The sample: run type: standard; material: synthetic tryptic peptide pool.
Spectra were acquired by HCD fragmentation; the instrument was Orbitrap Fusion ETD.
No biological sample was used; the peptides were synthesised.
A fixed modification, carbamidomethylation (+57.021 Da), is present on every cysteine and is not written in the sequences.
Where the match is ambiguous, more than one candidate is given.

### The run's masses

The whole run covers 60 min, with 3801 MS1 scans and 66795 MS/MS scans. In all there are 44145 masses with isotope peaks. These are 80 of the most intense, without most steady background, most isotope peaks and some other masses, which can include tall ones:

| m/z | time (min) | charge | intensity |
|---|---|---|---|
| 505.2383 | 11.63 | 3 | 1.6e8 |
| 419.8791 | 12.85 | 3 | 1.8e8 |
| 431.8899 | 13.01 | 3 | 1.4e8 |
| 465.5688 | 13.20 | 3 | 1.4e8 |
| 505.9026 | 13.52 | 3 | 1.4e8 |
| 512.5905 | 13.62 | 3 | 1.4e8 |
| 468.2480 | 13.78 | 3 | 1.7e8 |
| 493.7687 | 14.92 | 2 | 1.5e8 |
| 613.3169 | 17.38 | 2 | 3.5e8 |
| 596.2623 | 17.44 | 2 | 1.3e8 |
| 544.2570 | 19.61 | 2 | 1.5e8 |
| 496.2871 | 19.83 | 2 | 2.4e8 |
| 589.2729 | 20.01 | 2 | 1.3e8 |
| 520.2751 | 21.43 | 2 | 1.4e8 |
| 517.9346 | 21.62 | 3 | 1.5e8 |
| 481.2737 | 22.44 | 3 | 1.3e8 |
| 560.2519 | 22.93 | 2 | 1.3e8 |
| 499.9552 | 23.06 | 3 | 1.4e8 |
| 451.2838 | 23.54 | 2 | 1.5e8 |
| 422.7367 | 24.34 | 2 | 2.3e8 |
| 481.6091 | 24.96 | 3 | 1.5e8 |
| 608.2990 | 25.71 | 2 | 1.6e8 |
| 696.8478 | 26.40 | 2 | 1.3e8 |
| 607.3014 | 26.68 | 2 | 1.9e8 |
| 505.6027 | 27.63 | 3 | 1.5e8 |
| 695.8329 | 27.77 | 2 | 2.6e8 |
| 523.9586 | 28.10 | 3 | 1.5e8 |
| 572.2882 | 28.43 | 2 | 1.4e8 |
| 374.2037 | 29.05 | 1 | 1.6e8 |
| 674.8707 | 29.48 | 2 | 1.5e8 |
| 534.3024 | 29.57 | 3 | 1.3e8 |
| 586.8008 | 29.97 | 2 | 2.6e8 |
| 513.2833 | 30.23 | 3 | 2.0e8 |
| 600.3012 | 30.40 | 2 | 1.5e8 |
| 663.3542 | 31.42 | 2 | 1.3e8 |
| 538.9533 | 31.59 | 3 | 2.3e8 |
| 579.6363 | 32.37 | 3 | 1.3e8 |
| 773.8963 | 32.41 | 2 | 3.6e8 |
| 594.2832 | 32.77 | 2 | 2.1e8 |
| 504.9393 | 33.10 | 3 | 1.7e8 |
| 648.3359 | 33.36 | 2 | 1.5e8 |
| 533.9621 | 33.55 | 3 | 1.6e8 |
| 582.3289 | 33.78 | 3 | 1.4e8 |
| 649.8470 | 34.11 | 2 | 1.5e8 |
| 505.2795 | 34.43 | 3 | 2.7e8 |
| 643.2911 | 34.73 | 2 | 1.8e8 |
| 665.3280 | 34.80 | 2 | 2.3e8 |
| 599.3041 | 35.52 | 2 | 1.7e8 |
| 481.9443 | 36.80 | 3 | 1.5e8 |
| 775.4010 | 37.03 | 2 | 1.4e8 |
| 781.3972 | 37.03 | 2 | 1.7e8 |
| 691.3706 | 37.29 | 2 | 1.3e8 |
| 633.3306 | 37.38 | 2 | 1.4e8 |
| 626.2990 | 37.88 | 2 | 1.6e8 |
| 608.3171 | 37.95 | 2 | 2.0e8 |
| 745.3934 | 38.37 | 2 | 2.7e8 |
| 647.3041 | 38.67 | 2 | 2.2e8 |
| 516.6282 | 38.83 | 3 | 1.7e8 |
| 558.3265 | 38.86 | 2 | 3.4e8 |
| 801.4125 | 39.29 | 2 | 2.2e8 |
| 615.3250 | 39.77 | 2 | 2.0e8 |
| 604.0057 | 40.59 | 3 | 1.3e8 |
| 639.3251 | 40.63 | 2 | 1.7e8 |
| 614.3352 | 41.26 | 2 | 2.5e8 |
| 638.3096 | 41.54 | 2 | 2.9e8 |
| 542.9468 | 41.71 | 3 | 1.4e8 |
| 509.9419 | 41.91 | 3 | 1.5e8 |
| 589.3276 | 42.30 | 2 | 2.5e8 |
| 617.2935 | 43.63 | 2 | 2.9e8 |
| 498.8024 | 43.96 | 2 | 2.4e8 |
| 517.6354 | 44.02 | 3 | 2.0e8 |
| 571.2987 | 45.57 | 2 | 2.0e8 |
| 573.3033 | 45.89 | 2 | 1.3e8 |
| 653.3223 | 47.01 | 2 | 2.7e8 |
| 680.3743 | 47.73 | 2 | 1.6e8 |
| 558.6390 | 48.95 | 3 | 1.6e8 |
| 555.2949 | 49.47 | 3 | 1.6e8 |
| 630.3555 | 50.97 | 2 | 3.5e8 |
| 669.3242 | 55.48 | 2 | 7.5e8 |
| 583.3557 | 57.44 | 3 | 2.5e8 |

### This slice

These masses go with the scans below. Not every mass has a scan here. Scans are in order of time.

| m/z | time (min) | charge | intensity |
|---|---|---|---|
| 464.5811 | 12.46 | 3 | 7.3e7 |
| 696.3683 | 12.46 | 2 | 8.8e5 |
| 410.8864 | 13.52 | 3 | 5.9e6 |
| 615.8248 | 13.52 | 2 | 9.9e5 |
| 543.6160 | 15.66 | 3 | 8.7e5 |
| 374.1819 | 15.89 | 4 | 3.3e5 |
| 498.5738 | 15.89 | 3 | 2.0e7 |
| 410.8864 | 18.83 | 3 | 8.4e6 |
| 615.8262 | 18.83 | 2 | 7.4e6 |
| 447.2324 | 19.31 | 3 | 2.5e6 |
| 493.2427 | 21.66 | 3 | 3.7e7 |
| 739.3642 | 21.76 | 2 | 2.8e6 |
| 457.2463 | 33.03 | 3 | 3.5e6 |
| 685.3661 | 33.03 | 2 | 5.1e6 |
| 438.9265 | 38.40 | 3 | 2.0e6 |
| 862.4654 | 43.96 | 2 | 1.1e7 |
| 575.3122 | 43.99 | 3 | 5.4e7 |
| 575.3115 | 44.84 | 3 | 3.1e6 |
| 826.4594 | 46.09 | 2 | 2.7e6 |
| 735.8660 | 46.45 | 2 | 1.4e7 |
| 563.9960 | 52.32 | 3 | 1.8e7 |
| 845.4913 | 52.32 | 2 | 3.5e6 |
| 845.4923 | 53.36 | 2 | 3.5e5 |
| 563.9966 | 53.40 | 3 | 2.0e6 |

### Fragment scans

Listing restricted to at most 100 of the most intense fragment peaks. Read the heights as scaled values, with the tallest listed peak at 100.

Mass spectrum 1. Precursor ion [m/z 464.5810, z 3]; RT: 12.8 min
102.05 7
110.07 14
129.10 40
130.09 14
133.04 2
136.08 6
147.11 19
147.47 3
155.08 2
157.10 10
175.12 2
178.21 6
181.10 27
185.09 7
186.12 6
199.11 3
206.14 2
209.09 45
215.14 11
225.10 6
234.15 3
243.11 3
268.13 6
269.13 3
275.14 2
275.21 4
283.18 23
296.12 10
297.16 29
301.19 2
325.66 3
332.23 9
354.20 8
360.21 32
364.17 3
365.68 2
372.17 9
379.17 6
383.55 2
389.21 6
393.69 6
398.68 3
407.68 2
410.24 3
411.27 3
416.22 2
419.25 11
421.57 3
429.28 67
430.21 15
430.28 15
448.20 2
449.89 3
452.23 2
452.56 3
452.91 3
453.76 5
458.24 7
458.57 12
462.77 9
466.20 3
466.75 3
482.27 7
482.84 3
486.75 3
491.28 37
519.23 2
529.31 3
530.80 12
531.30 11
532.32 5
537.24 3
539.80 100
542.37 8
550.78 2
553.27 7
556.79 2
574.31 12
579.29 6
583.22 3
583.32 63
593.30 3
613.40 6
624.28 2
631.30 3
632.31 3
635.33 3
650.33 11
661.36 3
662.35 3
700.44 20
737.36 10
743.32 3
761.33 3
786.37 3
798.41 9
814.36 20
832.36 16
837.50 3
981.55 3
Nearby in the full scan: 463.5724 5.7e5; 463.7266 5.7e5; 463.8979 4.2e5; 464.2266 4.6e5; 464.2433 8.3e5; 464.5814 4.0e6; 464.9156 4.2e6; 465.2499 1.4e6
Peaks accounted for:
147.11 → y1 +K
275.21 → y2 +K
332.23 → y3 +G
429.28 → y4 +P
215.14 → y4^2
542.37 → y5 +L
613.40 → y6 +A
700.44 → y7 +S
837.50 → y8 +H
419.25 → y8^2
462.77 → y9^2 +S
981.55 → y10 +G
491.28 → y10^2
539.80 → y11^2 +P
360.21 → y11^3
583.32 → y12^2 +S
389.21 → y12^3
421.57 → y13^3 +P
129.10 → y1-H2O
130.09 → y1-NH3
411.27 → y4-H2O
410.24 → y8-H2O^2
453.76 → y9-H2O^2
482.27 → y10-H2O^2
530.80 → y11-H2O^2
574.31 → y12-H2O^2
209.09 → b2-H2O
296.12 → b3-H2O
761.33 → b8-H2O
832.36 → b9-H2O
102.05 → a1
199.11 → a2
155.08 → internal PG
157.10 → internal PS-CO
185.09 → internal PS
186.12 → internal GK
225.10 → internal SH
283.18 → internal PGK
379.17 → internal PGSH
466.20 → internal PGSHS
537.24 → internal PGSHSA
110.07 → imm(H)
430.28 → y4 M+1
531.30 → y11-H2O^2 M+1
Best match: EPSPGSHSALPGKK (prob. 99%)

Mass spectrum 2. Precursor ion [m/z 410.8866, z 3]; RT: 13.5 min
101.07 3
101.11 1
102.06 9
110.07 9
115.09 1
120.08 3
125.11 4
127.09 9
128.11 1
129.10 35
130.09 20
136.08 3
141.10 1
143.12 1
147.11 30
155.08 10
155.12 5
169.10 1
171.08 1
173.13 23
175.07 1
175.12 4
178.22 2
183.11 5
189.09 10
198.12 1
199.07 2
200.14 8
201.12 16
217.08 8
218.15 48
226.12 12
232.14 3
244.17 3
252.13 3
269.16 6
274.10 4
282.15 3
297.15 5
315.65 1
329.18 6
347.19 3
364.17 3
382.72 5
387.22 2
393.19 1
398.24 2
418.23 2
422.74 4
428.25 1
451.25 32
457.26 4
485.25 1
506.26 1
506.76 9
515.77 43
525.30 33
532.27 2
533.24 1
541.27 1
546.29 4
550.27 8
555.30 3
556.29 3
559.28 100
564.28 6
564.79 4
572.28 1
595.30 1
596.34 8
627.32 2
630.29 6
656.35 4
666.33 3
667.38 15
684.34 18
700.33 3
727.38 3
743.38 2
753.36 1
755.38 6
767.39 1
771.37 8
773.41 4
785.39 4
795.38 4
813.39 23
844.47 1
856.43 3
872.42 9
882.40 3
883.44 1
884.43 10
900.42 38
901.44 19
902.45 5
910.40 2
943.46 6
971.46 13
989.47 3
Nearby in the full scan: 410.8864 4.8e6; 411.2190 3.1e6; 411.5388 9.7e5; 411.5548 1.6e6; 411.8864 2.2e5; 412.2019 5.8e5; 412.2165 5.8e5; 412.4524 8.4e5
Peaks accounted for:
147.11 → y1 +K
218.15 → y2 +A
347.19 → y3 +E
418.23 → y4 +A
546.29 → y6 +GA
387.22 → y8^2 +AR
844.47 → y9 +A
422.74 → y9^2
451.25 → y10^2 +G
515.77 → y11^2 +E
201.12 → b2 +SL
129.10 → y1-H2O
130.09 → y1-NH3
200.14 → y2-H2O
329.18 → y3-H2O
506.76 → y11-H2O^2
183.11 → b2-H2O
173.13 → a2
101.11 → imm(K)
102.06 → imm(E)
Best match: SLEGAARGAAEAK (prob. 99%)

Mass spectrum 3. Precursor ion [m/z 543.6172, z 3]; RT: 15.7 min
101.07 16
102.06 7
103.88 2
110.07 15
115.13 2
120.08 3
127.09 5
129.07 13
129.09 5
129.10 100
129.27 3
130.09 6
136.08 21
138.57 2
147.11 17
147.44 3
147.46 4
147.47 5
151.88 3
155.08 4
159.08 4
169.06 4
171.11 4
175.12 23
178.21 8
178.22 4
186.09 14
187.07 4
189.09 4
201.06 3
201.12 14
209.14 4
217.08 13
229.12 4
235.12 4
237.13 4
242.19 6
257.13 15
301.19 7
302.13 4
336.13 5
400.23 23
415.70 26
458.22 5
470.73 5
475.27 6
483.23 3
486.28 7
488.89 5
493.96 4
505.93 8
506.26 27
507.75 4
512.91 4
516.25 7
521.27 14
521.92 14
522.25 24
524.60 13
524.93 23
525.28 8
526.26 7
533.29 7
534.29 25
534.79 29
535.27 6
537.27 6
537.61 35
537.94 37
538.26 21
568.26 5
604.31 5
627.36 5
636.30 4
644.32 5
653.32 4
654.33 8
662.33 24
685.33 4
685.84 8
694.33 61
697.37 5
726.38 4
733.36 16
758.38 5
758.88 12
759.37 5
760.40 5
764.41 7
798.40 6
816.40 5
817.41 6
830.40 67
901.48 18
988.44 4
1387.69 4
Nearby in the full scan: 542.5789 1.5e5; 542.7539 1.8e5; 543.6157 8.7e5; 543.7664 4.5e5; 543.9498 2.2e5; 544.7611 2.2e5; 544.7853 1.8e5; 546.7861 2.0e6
Peaks accounted for:
147.11 → y1 +K
475.27 → y4 +QEA
830.40 → y8
685.33 → b6
798.40 → b7 +L
129.10 → y1-H2O
130.09 → y1-NH3
201.12 → y2-NH3
458.22 → y4-NH3
229.12 → y4-H2O^2
101.07 → a1
537.27 → precursor-H2O^3
537.61 → precursor-NH3^3
102.06 → imm(E)
537.94 → precursor-NH3^3 M+1
Best match: QEEAARLGLGQQEAK isolated at M+1 (prob. 35%); else another sequence or form (prob. 65%)

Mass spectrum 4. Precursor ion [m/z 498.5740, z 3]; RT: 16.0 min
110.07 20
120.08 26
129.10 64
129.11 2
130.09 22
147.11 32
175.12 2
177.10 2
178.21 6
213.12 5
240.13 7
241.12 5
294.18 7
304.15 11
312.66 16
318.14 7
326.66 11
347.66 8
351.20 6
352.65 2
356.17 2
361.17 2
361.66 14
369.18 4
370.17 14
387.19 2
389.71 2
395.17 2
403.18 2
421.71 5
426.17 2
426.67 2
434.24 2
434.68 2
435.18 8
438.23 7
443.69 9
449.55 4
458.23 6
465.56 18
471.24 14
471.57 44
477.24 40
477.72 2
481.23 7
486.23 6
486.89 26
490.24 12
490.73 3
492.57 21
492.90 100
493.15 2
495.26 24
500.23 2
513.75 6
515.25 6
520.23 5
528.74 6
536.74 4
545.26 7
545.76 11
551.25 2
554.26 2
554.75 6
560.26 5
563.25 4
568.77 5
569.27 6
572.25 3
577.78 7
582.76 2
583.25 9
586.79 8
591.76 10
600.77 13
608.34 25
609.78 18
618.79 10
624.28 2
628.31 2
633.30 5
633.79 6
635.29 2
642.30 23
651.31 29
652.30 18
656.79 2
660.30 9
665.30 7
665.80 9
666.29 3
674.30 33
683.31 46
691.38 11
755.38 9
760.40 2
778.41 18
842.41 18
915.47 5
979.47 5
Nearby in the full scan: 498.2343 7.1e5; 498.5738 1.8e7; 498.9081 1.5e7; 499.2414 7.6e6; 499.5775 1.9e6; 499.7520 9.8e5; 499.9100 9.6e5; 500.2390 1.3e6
Peaks accounted for:
147.11 → y1 +K
294.18 → y2 +F
351.20 → y3 +G
438.23 → y4 +S
495.26 → y5 +G
608.34 → y6 +L
755.38 → y7 +M[+15.9949]
842.41 → y8 +S
421.71 → y8^2
979.47 → y9 +H
490.24 → y9^2
554.26 → y10^2 +Q
618.79 → y11^2 +E
683.31 → y12^2 +E
387.19 → b3 +KEE
515.25 → b4 +Q
652.30 → b5 +H
326.66 → b5^2
370.17 → b6^2 +S
443.69 → b7^2 +M[+15.9949]
500.23 → b8^2 +L
528.74 → b9^2 +G
572.25 → b10^2 +S
600.77 → b11^2 +G
674.30 → b12^2 +F
129.10 → y1-H2O
130.09 → y1-NH3
477.24 → y5-H2O
691.38 → y7-CH4SO
778.41 → y8-CH4SO
389.71 → y8-CH4SO^2
915.47 → y9-CH4SO
458.23 → y9-CH4SO^2
481.23 → y9-H2O^2
545.26 → y10-H2O^2
545.76 → y10-NH3^2
586.79 → y11-CH4SO^2
609.78 → y11-H2O^2
651.31 → y12-CH4SO^2
240.13 → b2-H2O
241.12 → b2-NH3
369.18 → b3-H2O
635.29 → b5-NH3
318.14 → b5-NH3^2
361.17 → b6-H2O^2
361.66 → b6-NH3^2
434.68 → b7-H2O^2
435.18 → b7-NH3^2
520.23 → b9-NH3^2
563.25 → b10-H2O^2
591.76 → b11-H2O^2
665.30 → b12-H2O^2
665.80 → b12-NH3^2
492.57 → precursor-H2O^3
492.90 → precursor-NH3^3
395.17 → internal EQH
110.07 → imm(H)
120.08 → imm(F)
490.73 → y9^2 M+1
666.29 → b12-NH3^2 M+1
Best match: KEEQHSM[+15.9949]LGSGFK (prob. 99%)

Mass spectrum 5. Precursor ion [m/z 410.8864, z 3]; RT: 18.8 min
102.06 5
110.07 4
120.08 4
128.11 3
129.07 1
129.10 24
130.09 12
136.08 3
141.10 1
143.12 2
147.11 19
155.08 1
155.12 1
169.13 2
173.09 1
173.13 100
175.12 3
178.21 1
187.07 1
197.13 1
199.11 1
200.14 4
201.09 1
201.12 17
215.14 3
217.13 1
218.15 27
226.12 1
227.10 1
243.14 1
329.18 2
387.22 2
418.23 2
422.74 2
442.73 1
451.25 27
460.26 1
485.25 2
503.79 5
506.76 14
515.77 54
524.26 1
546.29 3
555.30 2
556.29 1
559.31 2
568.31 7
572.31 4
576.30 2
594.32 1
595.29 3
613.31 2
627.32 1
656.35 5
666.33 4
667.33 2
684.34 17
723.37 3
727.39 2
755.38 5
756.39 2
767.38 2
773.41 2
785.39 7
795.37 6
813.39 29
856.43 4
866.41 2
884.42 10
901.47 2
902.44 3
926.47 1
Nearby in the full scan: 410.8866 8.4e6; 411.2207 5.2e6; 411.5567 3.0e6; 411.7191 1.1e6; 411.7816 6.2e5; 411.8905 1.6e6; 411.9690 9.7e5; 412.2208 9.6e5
Same precursor as scan 2, but 5 min later. Shared peaks include that scan's y1, y2, y4, y6, y8^2, y9^2, y10^2 and y11^2.
Peaks accounted for:
147.11 → y1 +K
218.15 → y2 +A
418.23 → y4 +AE
546.29 → y6 +GA
387.22 → y8^2 +AR
422.74 → y9^2 +A
451.25 → y10^2 +G
515.77 → y11^2 +E
572.31 → y12^2 +L
201.12 → b2 +SL
442.73 → b10^2
129.10 → y1-H2O
130.09 → y1-NH3
200.14 → y2-H2O
329.18 → y3-H2O
756.39 → y8-NH3
506.76 → y11-H2O^2
173.13 → a2
129.07 → internal GA
173.09 → internal AE-CO
187.07 → internal EG
201.09 → internal AE
215.14 → internal LE-CO
243.14 → internal LE
102.06 → imm(E)
Best match: SLEGAARGAAEAK (prob. 99%)

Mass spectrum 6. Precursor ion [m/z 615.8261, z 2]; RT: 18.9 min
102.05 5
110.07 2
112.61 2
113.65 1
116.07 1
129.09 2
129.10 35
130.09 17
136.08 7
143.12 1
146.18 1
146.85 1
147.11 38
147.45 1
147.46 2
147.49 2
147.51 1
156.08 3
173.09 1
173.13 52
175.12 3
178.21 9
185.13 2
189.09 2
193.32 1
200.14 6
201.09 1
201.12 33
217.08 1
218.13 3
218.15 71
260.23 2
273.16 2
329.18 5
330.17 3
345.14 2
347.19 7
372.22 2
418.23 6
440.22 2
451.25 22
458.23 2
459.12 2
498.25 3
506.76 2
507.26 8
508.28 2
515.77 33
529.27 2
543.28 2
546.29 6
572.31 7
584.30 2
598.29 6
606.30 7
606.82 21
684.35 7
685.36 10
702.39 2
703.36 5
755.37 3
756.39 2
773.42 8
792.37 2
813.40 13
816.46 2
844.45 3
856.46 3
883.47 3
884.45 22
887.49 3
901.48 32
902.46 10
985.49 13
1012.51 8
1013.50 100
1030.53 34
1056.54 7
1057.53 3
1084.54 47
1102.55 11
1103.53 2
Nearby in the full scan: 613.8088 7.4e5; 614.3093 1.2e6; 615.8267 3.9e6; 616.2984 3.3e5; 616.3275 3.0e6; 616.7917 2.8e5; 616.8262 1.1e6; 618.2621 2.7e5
The same neutral mass as scan 5, in a different charge state and at about the same time. The peaks in common include that scan's b2, y1, y2, y4, y6, y10^2, y11^2 and y12^2.
Peaks accounted for:
147.11 → y1 +K
218.15 → y2 +A
347.19 → y3 +E
418.23 → y4 +A
546.29 → y6 +GA
702.39 → y7 +R
773.42 → y8 +A
844.45 → y9 +A
901.48 → y10 +G
451.25 → y10^2
1030.53 → y11 +E
515.77 → y11^2
572.31 → y12^2 +L
201.12 → b2 +SL
330.17 → b3 +E
458.23 → b5 +GA
529.27 → b6 +A
685.36 → b7 +R
884.45 → b10 +GAA
1013.50 → b11 +E
507.26 → b11^2
1084.54 → b12 +A
129.10 → y1-H2O
130.09 → y1-NH3
200.14 → y2-H2O
329.18 → y3-H2O
756.39 → y8-NH3
883.47 → y10-H2O
1012.51 → y11-H2O
506.76 → y11-H2O^2
440.22 → b5-H2O
498.25 → b11-H2O^2
173.13 → a2
856.46 → a10
985.49 → a11
1056.54 → a12
606.82 → precursor-H2O^2
173.09 → internal AE-CO
201.09 → internal AE
102.05 → imm(E)
1057.53 → a12 M+1
Best match: SLEGAARGAAEAK (prob. 99%)

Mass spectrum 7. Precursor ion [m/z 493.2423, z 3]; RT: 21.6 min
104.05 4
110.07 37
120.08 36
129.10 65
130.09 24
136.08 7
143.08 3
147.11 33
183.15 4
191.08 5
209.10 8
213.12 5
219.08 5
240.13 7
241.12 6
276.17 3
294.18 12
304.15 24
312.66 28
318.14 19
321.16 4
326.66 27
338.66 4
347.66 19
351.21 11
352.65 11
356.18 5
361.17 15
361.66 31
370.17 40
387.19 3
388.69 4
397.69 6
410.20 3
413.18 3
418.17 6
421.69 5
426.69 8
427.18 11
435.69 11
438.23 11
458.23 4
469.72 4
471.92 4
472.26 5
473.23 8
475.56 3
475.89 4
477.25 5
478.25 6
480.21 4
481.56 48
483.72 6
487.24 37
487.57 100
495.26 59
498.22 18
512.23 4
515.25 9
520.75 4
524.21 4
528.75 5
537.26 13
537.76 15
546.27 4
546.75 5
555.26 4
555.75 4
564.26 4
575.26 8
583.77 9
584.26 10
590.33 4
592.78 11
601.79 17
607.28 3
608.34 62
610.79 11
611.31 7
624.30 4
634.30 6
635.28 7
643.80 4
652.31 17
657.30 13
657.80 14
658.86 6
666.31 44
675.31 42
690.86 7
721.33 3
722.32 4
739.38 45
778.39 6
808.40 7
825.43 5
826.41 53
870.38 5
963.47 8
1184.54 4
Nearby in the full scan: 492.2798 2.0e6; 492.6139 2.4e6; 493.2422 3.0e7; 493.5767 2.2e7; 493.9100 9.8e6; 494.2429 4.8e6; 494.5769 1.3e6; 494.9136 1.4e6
Compared with scan 4, this peptide measures about 16.00 Da lighter. The peaks in common include that scan's b5^2, b6^2, y1, y2, y3, y4, y5 and y6. Shifted by that mass, divided by the ion's charge: that scan's b7^2 to 435.69, b9^2 to 520.75, b10^2 to 564.26, b11^2 to 592.78, b12^2 to 666.31.
Peaks accounted for:
147.11 → y1 +K
294.18 → y2 +F
351.21 → y3 +G
438.23 → y4 +S
495.26 → y5 +G
608.34 → y6 +L
739.38 → y7 +M
826.41 → y8 +S
963.47 → y9 +H
546.27 → y10^2 +Q
610.79 → y11^2 +E
675.31 → y12^2 +E
387.19 → b3 +KEE
515.25 → b4 +Q
652.31 → b5 +H
326.66 → b5^2
370.17 → b6^2 +S
870.38 → b7 +M
435.69 → b7^2
520.75 → b9^2 +LG
564.26 → b10^2 +S
1184.54 → b11 +G
592.78 → b11^2
666.31 → b12^2 +F
129.10 → y1-H2O
130.09 → y1-NH3
276.17 → y2-H2O
477.25 → y5-H2O
590.33 → y6-H2O
808.40 → y8-H2O
473.23 → y9-H2O^2
537.26 → y10-H2O^2
537.76 → y10-NH3^2
601.79 → y11-H2O^2
240.13 → b2-H2O
241.12 → b2-NH3
498.22 → b4-NH3
635.28 → b5-NH3
318.14 → b5-NH3^2
361.17 → b6-H2O^2
361.66 → b6-NH3^2
426.69 → b7-H2O^2
427.18 → b7-NH3^2
483.72 → b8-NH3^2
512.23 → b9-NH3^2
555.26 → b10-H2O^2
555.75 → b10-NH3^2
583.77 → b11-H2O^2
584.26 → b11-NH3^2
657.30 → b12-H2O^2
657.80 → b12-NH3^2
624.30 → a5
487.24 → precursor-H2O^3
487.57 → precursor-NH3^3
191.08 → internal SM-CO
219.08 → internal SM
524.21 → internal EEQH
104.05 → imm(M)
110.07 → imm(H)
120.08 → imm(F)
Best match: KEEQHSMLGSGFK (prob. 99%)

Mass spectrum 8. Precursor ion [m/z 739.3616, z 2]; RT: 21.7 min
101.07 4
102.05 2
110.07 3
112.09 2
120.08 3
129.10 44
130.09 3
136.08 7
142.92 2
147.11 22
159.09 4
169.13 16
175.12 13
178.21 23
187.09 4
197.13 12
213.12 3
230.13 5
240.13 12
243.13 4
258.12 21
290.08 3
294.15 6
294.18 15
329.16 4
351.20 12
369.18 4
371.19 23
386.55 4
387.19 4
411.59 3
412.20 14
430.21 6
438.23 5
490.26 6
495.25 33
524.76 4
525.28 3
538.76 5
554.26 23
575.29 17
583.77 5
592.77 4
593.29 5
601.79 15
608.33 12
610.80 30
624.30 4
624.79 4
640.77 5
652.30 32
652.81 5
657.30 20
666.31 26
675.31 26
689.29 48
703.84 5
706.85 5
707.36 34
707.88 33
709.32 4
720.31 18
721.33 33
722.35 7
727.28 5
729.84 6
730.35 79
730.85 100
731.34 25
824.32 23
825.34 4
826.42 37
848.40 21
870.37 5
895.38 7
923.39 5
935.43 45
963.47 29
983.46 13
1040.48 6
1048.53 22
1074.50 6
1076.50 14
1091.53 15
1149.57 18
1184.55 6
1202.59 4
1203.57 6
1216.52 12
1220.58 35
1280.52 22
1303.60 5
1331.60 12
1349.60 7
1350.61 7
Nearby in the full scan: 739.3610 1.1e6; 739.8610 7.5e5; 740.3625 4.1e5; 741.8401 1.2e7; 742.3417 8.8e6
Same neutral mass as scan 7, in a different charge state and at about the same time. Shared peaks include scan 7's y3, y4, y5, y6, y8, y9, y11^2 and y12^2.
Peaks accounted for:
147.11 → y1 +K
294.18 → y2 +F
351.20 → y3 +G
438.23 → y4 +S
495.25 → y5 +G
608.33 → y6 +L
826.42 → y8 +SM
963.47 → y9 +H
1091.53 → y10 +Q
1220.58 → y11 +E
610.80 → y11^2
1349.60 → y12 +E
675.31 → y12^2
387.19 → b3 +KEE
652.30 → b5 +QH
870.37 → b7 +SM
983.46 → b8 +L
1040.48 → b9 +G
1184.55 → b11 +SG
592.77 → b11^2
1331.60 → b12 +F
666.31 → b12^2
129.10 → y1-H2O
130.09 → y1-NH3
722.35 → y7-NH3
1074.50 → y10-NH3
1202.59 → y11-H2O
601.79 → y11-H2O^2
240.13 → b2-H2O
369.18 → b3-H2O
721.33 → b6-H2O
583.77 → b11-H2O^2
657.30 → b12-H2O^2
624.30 → a5
1303.60 → a12
730.35 → precursor-H2O^2
730.85 → precursor-NH3^2
101.07 → imm(Q)
102.05 → imm(E)
110.07 → imm(H)
120.08 → imm(F)
731.34 → precursor-NH3^2 M+1
1203.57 → y11-H2O M+1
1350.61 → y12 M+1
Best match: KEEQHSMLGSGFK (prob. 99%)

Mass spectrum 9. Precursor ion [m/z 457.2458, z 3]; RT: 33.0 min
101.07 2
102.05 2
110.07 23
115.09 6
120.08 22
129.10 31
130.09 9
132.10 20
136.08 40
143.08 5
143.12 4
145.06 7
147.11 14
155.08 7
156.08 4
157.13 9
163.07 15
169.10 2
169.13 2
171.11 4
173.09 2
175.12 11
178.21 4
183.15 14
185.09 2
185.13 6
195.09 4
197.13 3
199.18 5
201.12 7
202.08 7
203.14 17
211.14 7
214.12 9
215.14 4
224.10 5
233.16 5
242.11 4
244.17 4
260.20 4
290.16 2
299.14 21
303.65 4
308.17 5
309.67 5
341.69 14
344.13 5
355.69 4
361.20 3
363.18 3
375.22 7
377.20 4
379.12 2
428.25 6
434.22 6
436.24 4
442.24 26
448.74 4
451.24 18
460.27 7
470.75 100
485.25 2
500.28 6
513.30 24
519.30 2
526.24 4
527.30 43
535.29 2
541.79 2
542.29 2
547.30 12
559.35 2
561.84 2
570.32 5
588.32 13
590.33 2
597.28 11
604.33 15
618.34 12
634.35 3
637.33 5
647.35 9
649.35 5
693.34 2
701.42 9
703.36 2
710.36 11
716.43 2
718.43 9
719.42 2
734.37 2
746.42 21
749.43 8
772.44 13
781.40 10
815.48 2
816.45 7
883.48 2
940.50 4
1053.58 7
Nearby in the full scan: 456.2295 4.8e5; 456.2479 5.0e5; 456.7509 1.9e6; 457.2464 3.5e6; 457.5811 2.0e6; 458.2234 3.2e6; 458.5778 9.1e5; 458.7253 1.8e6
Peaks accounted for:
163.07 → y2 +SG
500.28 → b4
647.35 → b5 +F
746.42 → b6 +V
883.48 → b7 +H
442.24 → b7^2
940.50 → b8 +G
470.75 → b8^2
1053.58 → b9 +L
527.30 → b9^2
604.33 → b11^2 +PG
145.06 → y2-H2O
202.08 → y3-H2O
299.14 → y4-H2O
303.65 → y7-H2O^2
718.43 → a6
451.24 → precursor-H2O^3
224.10 → internal PGS-H2O
242.11 → internal PGS
308.17 → internal HGL
102.05 → imm(E)
110.07 → imm(H)
120.08 → imm(F)
719.42 → a6 M+1
Best match: TRELFVHGLPGSG (prob. 99%)

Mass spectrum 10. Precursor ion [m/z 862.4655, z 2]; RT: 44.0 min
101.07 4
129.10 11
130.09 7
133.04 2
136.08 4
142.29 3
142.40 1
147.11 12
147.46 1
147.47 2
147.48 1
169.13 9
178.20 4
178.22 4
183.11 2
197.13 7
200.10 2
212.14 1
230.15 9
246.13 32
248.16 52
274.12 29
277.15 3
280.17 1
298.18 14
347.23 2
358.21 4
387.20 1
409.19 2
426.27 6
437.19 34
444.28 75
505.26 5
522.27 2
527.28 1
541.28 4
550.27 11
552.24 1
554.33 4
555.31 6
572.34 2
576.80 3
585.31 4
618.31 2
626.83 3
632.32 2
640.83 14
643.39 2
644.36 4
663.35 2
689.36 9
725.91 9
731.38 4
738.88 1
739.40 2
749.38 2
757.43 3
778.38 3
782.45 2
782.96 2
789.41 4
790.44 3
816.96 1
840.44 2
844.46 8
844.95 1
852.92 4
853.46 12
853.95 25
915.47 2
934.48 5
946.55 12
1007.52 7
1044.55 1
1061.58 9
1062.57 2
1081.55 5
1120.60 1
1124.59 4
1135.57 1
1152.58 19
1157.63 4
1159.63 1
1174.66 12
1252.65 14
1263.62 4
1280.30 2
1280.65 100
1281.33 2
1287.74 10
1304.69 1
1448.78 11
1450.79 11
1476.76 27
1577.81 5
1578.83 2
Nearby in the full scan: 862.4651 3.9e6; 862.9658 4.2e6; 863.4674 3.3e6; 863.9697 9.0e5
Peaks accounted for:
147.11 → y1 +K
248.16 → y2 +T
347.23 → y3 +V
444.28 → y4 +P
572.34 → y5 +Q
643.39 → y6 +A
790.44 → y7 +F
946.55 → y8 +R
1061.58 → y9 +D
1174.66 → y10 +L
1287.74 → y11 +L
1450.79 → y12 +Y
725.91 → y12^2
782.45 → y13^2 +L
274.12 → b2 +CL
437.19 → b3 +Y
550.27 → b4 +L
663.35 → b5 +L
778.38 → b6 +D
934.48 → b7 +R
1081.55 → b8 +F
541.28 → b8^2
1152.58 → b9 +A
576.80 → b9^2
1280.65 → b10 +Q
640.83 → b10^2
689.36 → b11^2 +P
1476.76 → b12 +V
738.88 → b12^2
1577.81 → b13 +T
789.41 → b13^2
129.10 → y1-H2O
130.09 → y1-NH3
230.15 → y2-H2O
426.27 → y4-H2O
554.33 → y5-H2O
555.31 → y5-NH3
1044.55 → y9-NH3
1157.63 → y10-NH3
1135.57 → b9-NH3
1263.62 → b10-NH3
133.04 → a1
246.13 → a2
409.19 → a3
522.27 → a4
1124.59 → a9
1252.65 → a10
1448.78 → a12
853.46 → precursor-H2O^2
853.95 → precursor-NH3^2
169.13 → internal PV-CO
197.13 → internal PV
200.10 → internal AQ
277.15 → internal LY
280.17 → internal PVT-H2O
298.18 → internal PVT
505.26 → internal YLLD
101.07 → imm(Q)
136.08 → imm(Y)
782.96 → y13^2 M+1
1062.57 → y9 M+1
1578.83 → b13 M+1
Best match: CLYLLDRFAQPVTK (prob. 99%)

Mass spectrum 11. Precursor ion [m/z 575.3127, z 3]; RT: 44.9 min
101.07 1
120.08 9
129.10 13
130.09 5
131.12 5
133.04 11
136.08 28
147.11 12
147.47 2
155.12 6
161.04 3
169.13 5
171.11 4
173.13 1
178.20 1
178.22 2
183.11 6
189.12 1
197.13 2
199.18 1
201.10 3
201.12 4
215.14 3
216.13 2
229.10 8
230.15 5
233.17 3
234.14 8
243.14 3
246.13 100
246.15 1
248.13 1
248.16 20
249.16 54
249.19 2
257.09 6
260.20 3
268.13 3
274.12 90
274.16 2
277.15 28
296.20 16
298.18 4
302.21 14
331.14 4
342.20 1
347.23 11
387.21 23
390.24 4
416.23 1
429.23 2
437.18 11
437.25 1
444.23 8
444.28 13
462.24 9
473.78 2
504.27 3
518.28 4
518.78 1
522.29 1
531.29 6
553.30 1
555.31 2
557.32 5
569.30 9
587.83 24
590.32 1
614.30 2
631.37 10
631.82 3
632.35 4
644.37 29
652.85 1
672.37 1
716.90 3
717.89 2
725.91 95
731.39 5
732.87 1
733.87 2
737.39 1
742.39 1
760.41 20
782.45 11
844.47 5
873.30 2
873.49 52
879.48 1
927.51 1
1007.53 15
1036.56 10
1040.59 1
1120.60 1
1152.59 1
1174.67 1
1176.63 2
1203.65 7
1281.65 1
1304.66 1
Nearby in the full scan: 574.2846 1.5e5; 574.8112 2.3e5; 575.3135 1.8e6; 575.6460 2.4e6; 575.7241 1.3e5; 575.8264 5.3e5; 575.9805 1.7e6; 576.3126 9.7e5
Same neutral mass as scan 10, at another charge. Recurring here: scan 10's b3, b9, y1, y2, y3, y4, y12^2 and y13^2.
Peaks accounted for:
147.11 → y1 +K
248.16 → y2 +T
347.23 → y3 +V
444.28 → y4 +P
473.78 → y8^2
531.29 → y9^2 +D
587.83 → y10^2 +L
644.37 → y11^2 +L
725.91 → y12^2 +Y
782.45 → y13^2 +L
274.12 → b2 +CL
437.18 → b3 +Y
1152.59 → b9
129.10 → y1-H2O
130.09 → y1-NH3
230.15 → y2-H2O
555.31 → y5-NH3
522.29 → y9-H2O^2
716.90 → y12-H2O^2
631.82 → b10-H2O^2
133.04 → a1
246.13 → a2
569.30 → precursor-H2O^3
169.13 → internal PV-CO
173.13 → internal VT-CO
183.11 → internal VT-H2O
197.13 → internal PV
201.12 → internal VT
249.16 → internal LY-CO
277.15 → internal LY
298.18 → internal PVT
342.20 → internal LLD
390.24 → internal LYL
444.23 → internal FAQP
101.07 → imm(Q)
120.08 → imm(F)
136.08 → imm(Y)
Best match: CLYLLDRFAQPVTK (prob. 99%)

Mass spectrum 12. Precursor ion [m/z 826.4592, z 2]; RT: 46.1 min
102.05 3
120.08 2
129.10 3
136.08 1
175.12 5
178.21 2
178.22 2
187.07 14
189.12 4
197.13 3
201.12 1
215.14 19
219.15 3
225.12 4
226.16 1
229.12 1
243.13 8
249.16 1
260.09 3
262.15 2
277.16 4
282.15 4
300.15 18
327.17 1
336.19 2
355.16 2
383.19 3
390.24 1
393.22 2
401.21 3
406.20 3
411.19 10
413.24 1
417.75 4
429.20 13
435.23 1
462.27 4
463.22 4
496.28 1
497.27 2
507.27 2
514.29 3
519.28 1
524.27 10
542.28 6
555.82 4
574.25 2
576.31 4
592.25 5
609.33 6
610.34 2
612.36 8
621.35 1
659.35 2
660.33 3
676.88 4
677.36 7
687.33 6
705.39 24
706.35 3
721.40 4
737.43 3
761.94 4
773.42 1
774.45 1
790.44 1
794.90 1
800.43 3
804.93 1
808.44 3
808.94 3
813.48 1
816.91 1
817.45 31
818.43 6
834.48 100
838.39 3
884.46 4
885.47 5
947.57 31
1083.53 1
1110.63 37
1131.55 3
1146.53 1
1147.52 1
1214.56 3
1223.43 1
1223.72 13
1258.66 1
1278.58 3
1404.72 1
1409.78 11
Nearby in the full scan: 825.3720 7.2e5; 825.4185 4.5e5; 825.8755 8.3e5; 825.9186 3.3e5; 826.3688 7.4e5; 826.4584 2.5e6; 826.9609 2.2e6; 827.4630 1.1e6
Peaks accounted for:
175.12 → y1 +R
262.15 → y2 +S
462.27 → y4 +SI
609.33 → y5 +F
737.43 → y6 +K
834.48 → y7 +P
417.75 → y7^2
947.57 → y8 +L
1110.63 → y9 +Y
555.82 → y9^2
1223.72 → y10 +L
612.36 → y10^2
676.88 → y11^2 +E
1409.78 → y12 +G
705.39 → y12^2
761.94 → y13^2 +I
243.13 → b2 +EI
300.15 → b3 +G
429.20 → b4 +E
542.28 → b5 +L
818.43 → b7 +YL
225.12 → b2-H2O
282.15 → b3-H2O
411.19 → b4-H2O
524.27 → b5-H2O
687.33 → b6-H2O
800.43 → b7-H2O
102.05 → a1
215.14 → a2
401.21 → a4
514.29 → a5
790.44 → a7
817.45 → precursor-H2O^2
187.07 → internal GE
201.12 → internal SI
226.16 → internal PK
249.16 → internal LY-CO
277.16 → internal LY
390.24 → internal LYL
406.20 → internal ELY
413.24 → internal IGEL
435.23 → internal FSIS
463.22 → internal GELY
519.28 → internal ELYL
120.08 → imm(F)
136.08 → imm(Y)
610.34 → y5 M+1
Best match: EIGELYLPKFSISR (prob. 99%)
Apparently also in the isolation window: GDSLMDM[+15.9949]YTLNFAR/2 at m/z 825.37, with b3 260.09, y3 393.22, y4 507.27, y6 721.40, y7 884.46, y9 1146.53

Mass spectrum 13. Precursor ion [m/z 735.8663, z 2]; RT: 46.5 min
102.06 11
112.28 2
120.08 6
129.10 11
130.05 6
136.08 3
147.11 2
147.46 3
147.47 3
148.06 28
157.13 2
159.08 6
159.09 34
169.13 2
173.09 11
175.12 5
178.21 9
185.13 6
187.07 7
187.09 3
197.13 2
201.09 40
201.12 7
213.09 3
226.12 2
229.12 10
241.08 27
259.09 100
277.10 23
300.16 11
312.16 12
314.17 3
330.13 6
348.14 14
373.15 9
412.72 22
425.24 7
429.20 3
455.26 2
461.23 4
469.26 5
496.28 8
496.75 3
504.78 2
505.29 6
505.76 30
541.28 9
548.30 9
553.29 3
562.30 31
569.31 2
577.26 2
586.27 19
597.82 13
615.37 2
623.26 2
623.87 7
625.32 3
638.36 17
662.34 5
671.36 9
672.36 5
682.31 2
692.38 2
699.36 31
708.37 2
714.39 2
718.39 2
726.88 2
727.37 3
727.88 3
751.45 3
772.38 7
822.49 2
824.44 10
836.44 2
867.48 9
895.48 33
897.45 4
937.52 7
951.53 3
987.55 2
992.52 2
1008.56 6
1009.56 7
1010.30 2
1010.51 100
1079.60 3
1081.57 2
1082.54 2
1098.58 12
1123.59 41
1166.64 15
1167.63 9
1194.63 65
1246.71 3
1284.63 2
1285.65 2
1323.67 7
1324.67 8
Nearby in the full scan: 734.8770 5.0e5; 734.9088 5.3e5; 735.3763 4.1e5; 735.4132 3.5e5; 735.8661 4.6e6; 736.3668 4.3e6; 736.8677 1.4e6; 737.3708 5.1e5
Peaks accounted for:
148.06 → y1 +E
277.10 → y2 +E
348.14 → y3 +A
772.38 → y7
1098.58 → y10 +GRL
187.07 → b2 +DA
373.15 → b3 +W
586.27 → b5 +GR
699.36 → b6 +L
895.48 → b8 +PV
1010.51 → b9 +D
505.76 → b9^2
1123.59 → b10 +L
562.30 → b10^2
1194.63 → b11 +A
597.82 → b11^2
1323.67 → b12 +E
662.34 → b12^2
130.05 → y1-H2O
259.09 → y2-H2O
330.13 → y3-H2O
541.28 → y10-NH3^2
496.75 → b9-H2O^2
553.29 → b10-H2O^2
159.08 → a2
671.36 → a6
867.48 → a8
1166.64 → a11
157.13 → internal LA-CO
169.13 → internal PV-CO
173.09 → internal AE-CO
185.13 → internal LA
197.13 → internal PV
201.09 → internal AE
201.12 → internal DL-CO
229.12 → internal DL
300.16 → internal DLA
312.16 → internal PVD
314.17 → internal LAE
425.24 → internal LPVD
429.20 → internal DLAE
496.28 → internal PVDLA
625.32 → internal PVDLAE
102.06 → imm(E)
159.09 → imm(W)
672.36 → a6 M+1
1167.63 → a11 M+1
1324.67 → b12 M+1
Best match: DAWGRLPVDLAEE (prob. 99%)

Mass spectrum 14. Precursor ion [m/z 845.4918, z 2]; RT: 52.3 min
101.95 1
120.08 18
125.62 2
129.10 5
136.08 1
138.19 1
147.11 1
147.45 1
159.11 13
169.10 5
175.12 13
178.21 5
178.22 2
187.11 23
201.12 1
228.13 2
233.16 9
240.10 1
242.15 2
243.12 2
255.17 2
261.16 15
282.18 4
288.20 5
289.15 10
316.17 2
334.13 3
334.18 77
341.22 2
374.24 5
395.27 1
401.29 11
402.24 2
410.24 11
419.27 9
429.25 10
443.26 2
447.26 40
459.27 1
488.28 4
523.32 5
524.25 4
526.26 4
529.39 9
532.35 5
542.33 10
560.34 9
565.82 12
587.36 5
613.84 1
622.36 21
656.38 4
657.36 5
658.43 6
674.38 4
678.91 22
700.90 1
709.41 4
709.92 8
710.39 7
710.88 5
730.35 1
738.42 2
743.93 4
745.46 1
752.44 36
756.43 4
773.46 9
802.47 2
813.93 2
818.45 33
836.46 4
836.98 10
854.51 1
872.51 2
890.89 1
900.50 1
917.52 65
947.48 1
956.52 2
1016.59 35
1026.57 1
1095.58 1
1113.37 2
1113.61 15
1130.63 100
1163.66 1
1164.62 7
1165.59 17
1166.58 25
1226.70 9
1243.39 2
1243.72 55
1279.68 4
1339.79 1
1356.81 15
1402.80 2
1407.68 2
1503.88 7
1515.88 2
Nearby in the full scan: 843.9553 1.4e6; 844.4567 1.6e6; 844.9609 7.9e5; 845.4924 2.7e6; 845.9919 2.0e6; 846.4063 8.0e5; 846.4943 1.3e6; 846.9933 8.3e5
Peaks accounted for:
175.12 → y1 +R
288.20 → y2 +I
401.29 → y3 +L
529.39 → y4 +K
658.43 → y5 +E
818.45 → y6 +C
917.52 → y7 +V
459.27 → y7^2
1016.59 → y8 +V
1130.63 → y9 +N
565.82 → y9^2
1243.72 → y10 +L
622.36 → y10^2
1356.81 → y11 +L
678.91 → y11^2
1503.88 → y12 +F
752.44 → y12^2
187.11 → b2 +SV
334.18 → b3 +F
447.26 → b4 +L
560.34 → b5 +L
674.38 → b6 +N
773.46 → b7 +V
900.50 → y7-NH3
1113.61 → y9-NH3
1226.70 → y10-NH3
613.84 → y10-NH3^2
1339.79 → y11-NH3
743.93 → y12-NH3^2
169.10 → b2-H2O
316.17 → b3-H2O
429.25 → b4-H2O
542.33 → b5-H2O
656.38 → b6-H2O
657.36 → b6-NH3
756.43 → b7-NH3
854.51 → b8-H2O
159.11 → a2
419.27 → a4
532.35 → a5
745.46 → a7
836.98 → precursor-NH3^2
228.13 → internal LN
233.16 → internal FL-CO
261.16 → internal FL
341.22 → internal LLN
374.24 → internal FLL
488.28 → internal FLLN
120.08 → imm(F)
Best match: SVFLLNVVCEKLIR (prob. 99%)

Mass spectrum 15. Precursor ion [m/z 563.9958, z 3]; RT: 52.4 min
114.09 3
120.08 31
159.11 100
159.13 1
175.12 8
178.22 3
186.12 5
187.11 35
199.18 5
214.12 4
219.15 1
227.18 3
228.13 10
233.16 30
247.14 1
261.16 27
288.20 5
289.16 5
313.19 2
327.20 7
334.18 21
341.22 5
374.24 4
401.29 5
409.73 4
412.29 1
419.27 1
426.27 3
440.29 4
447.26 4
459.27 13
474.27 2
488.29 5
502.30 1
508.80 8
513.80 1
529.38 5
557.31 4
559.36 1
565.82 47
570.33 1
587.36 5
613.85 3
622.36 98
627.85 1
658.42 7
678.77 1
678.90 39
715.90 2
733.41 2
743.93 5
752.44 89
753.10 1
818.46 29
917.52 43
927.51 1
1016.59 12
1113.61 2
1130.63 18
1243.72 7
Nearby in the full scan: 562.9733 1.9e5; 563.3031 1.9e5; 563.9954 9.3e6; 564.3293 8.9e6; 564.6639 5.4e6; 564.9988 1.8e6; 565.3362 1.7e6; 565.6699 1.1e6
Same neutral mass as scan 14, in a different charge state and at about the same time. Shared peaks include that scan's y7^2, y8, y9, y9^2, y10, y10^2, y11^2 and y12^2.
Peaks accounted for:
175.12 → y1 +R
288.20 → y2 +I
401.29 → y3 +L
529.38 → y4 +K
658.42 → y5 +E
818.46 → y6 +C
409.73 → y6^2
917.52 → y7 +V
459.27 → y7^2
1016.59 → y8 +V
508.80 → y8^2
1130.63 → y9 +N
565.82 → y9^2
1243.72 → y10 +L
622.36 → y10^2
678.90 → y11^2 +L
752.44 → y12^2 +F
187.11 → b2 +SV
334.18 → b3 +F
447.26 → b4 +L
1113.61 → y9-NH3
557.31 → y9-NH3^2
613.85 → y10-NH3^2
743.93 → y12-NH3^2
159.11 → a2
419.27 → a4
186.12 → internal NV-CO
199.18 → internal LL-CO
214.12 → internal NV
219.15 → internal VF-CO
227.18 → internal LL
228.13 → internal LN
233.16 → internal FL-CO
247.14 → internal VF
261.16 → internal FL
313.19 → internal NVV
327.20 → internal LNV
341.22 → internal LLN
374.24 → internal FLL
426.27 → internal LNVV
440.29 → internal LLNV
488.29 → internal FLLN
120.08 → imm(F)
Best match: SVFLLNVVCEKLIR (prob. 99%)

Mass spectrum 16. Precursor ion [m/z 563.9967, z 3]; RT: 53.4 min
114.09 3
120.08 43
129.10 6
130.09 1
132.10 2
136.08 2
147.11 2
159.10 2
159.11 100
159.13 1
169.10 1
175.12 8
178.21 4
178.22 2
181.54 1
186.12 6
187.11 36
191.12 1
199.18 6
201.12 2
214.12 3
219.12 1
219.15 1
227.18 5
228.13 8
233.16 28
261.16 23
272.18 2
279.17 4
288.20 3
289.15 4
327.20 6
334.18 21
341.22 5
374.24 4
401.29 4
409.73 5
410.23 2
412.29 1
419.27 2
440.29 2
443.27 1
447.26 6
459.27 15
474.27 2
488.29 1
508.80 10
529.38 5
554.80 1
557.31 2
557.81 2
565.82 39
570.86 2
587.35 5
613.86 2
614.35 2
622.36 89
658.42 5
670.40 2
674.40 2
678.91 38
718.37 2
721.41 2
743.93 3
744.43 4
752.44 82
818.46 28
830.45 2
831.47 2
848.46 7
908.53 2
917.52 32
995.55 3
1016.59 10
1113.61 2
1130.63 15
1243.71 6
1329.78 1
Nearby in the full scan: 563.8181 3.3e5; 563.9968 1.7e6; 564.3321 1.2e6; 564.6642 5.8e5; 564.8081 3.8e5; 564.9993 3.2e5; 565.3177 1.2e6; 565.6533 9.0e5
Same neutral mass as scan 14, in a different charge state. The peaks in common include scan 14's y7^2, y8, y9, y9^2, y10, y10^2, y11^2 and y12^2.
Peaks accounted for:
175.12 → y1 +R
288.20 → y2 +I
401.29 → y3 +L
529.38 → y4 +K
658.42 → y5 +E
818.46 → y6 +C
409.73 → y6^2
917.52 → y7 +V
459.27 → y7^2
1016.59 → y8 +V
508.80 → y8^2
1130.63 → y9 +N
565.82 → y9^2
1243.71 → y10 +L
622.36 → y10^2
678.91 → y11^2 +L
752.44 → y12^2 +F
187.11 → b2 +SV
334.18 → b3 +F
447.26 → b4 +L
1113.61 → y9-NH3
557.31 → y9-NH3^2
613.86 → y10-NH3^2
743.93 → y12-NH3^2
169.10 → b2-H2O
159.11 → a2
419.27 → a4
186.12 → internal NV-CO
199.18 → internal LL-CO
214.12 → internal NV
227.18 → internal LL
228.13 → internal LN
233.16 → internal FL-CO
261.16 → internal FL
327.20 → internal LNV
341.22 → internal LLN
374.24 → internal FLL
440.29 → internal LLNV
488.29 → internal FLLN
120.08 → imm(F)
410.23 → y6^2 M+1
557.81 → y9-NH3^2 M+1
614.35 → y10-NH3^2 M+1
744.43 → y12-NH3^2 M+1
Best match: SVFLLNVVCEKLIR (prob. 99%)

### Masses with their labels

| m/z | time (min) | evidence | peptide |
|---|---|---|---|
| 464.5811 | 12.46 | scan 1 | EPSPGSHSALPGKK |
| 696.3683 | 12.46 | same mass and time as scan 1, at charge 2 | EPSPGSHSALPGKK |
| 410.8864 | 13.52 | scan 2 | SLEGAARGAAEAK |
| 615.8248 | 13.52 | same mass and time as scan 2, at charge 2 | SLEGAARGAAEAK |
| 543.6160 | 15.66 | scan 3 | QEEAARLGLGQQEAK isolated at M+1 (only a guess) |
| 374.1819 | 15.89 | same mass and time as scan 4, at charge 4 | KEEQHSM[+15.9949]LGSGFK |
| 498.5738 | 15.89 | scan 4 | KEEQHSM[+15.9949]LGSGFK |
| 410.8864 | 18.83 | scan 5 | SLEGAARGAAEAK |
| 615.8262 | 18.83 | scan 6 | SLEGAARGAAEAK |
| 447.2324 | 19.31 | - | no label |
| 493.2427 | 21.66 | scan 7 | KEEQHSMLGSGFK |
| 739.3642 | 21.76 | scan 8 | KEEQHSMLGSGFK |
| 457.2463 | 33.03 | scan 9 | TRELFVHGLPGSG |
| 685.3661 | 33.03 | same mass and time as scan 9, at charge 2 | TRELFVHGLPGSG |
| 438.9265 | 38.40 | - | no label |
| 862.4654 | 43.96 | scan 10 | CLYLLDRFAQPVTK |
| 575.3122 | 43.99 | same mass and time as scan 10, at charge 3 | CLYLLDRFAQPVTK |
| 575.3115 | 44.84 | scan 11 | CLYLLDRFAQPVTK |
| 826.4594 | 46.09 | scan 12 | EIGELYLPKFSISR |
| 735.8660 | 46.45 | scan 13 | DAWGRLPVDLAEE |
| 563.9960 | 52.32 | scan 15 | SVFLLNVVCEKLIR |
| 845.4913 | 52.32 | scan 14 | SVFLLNVVCEKLIR |
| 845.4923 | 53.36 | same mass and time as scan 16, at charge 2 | SVFLLNVVCEKLIR |
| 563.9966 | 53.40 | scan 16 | SVFLLNVVCEKLIR |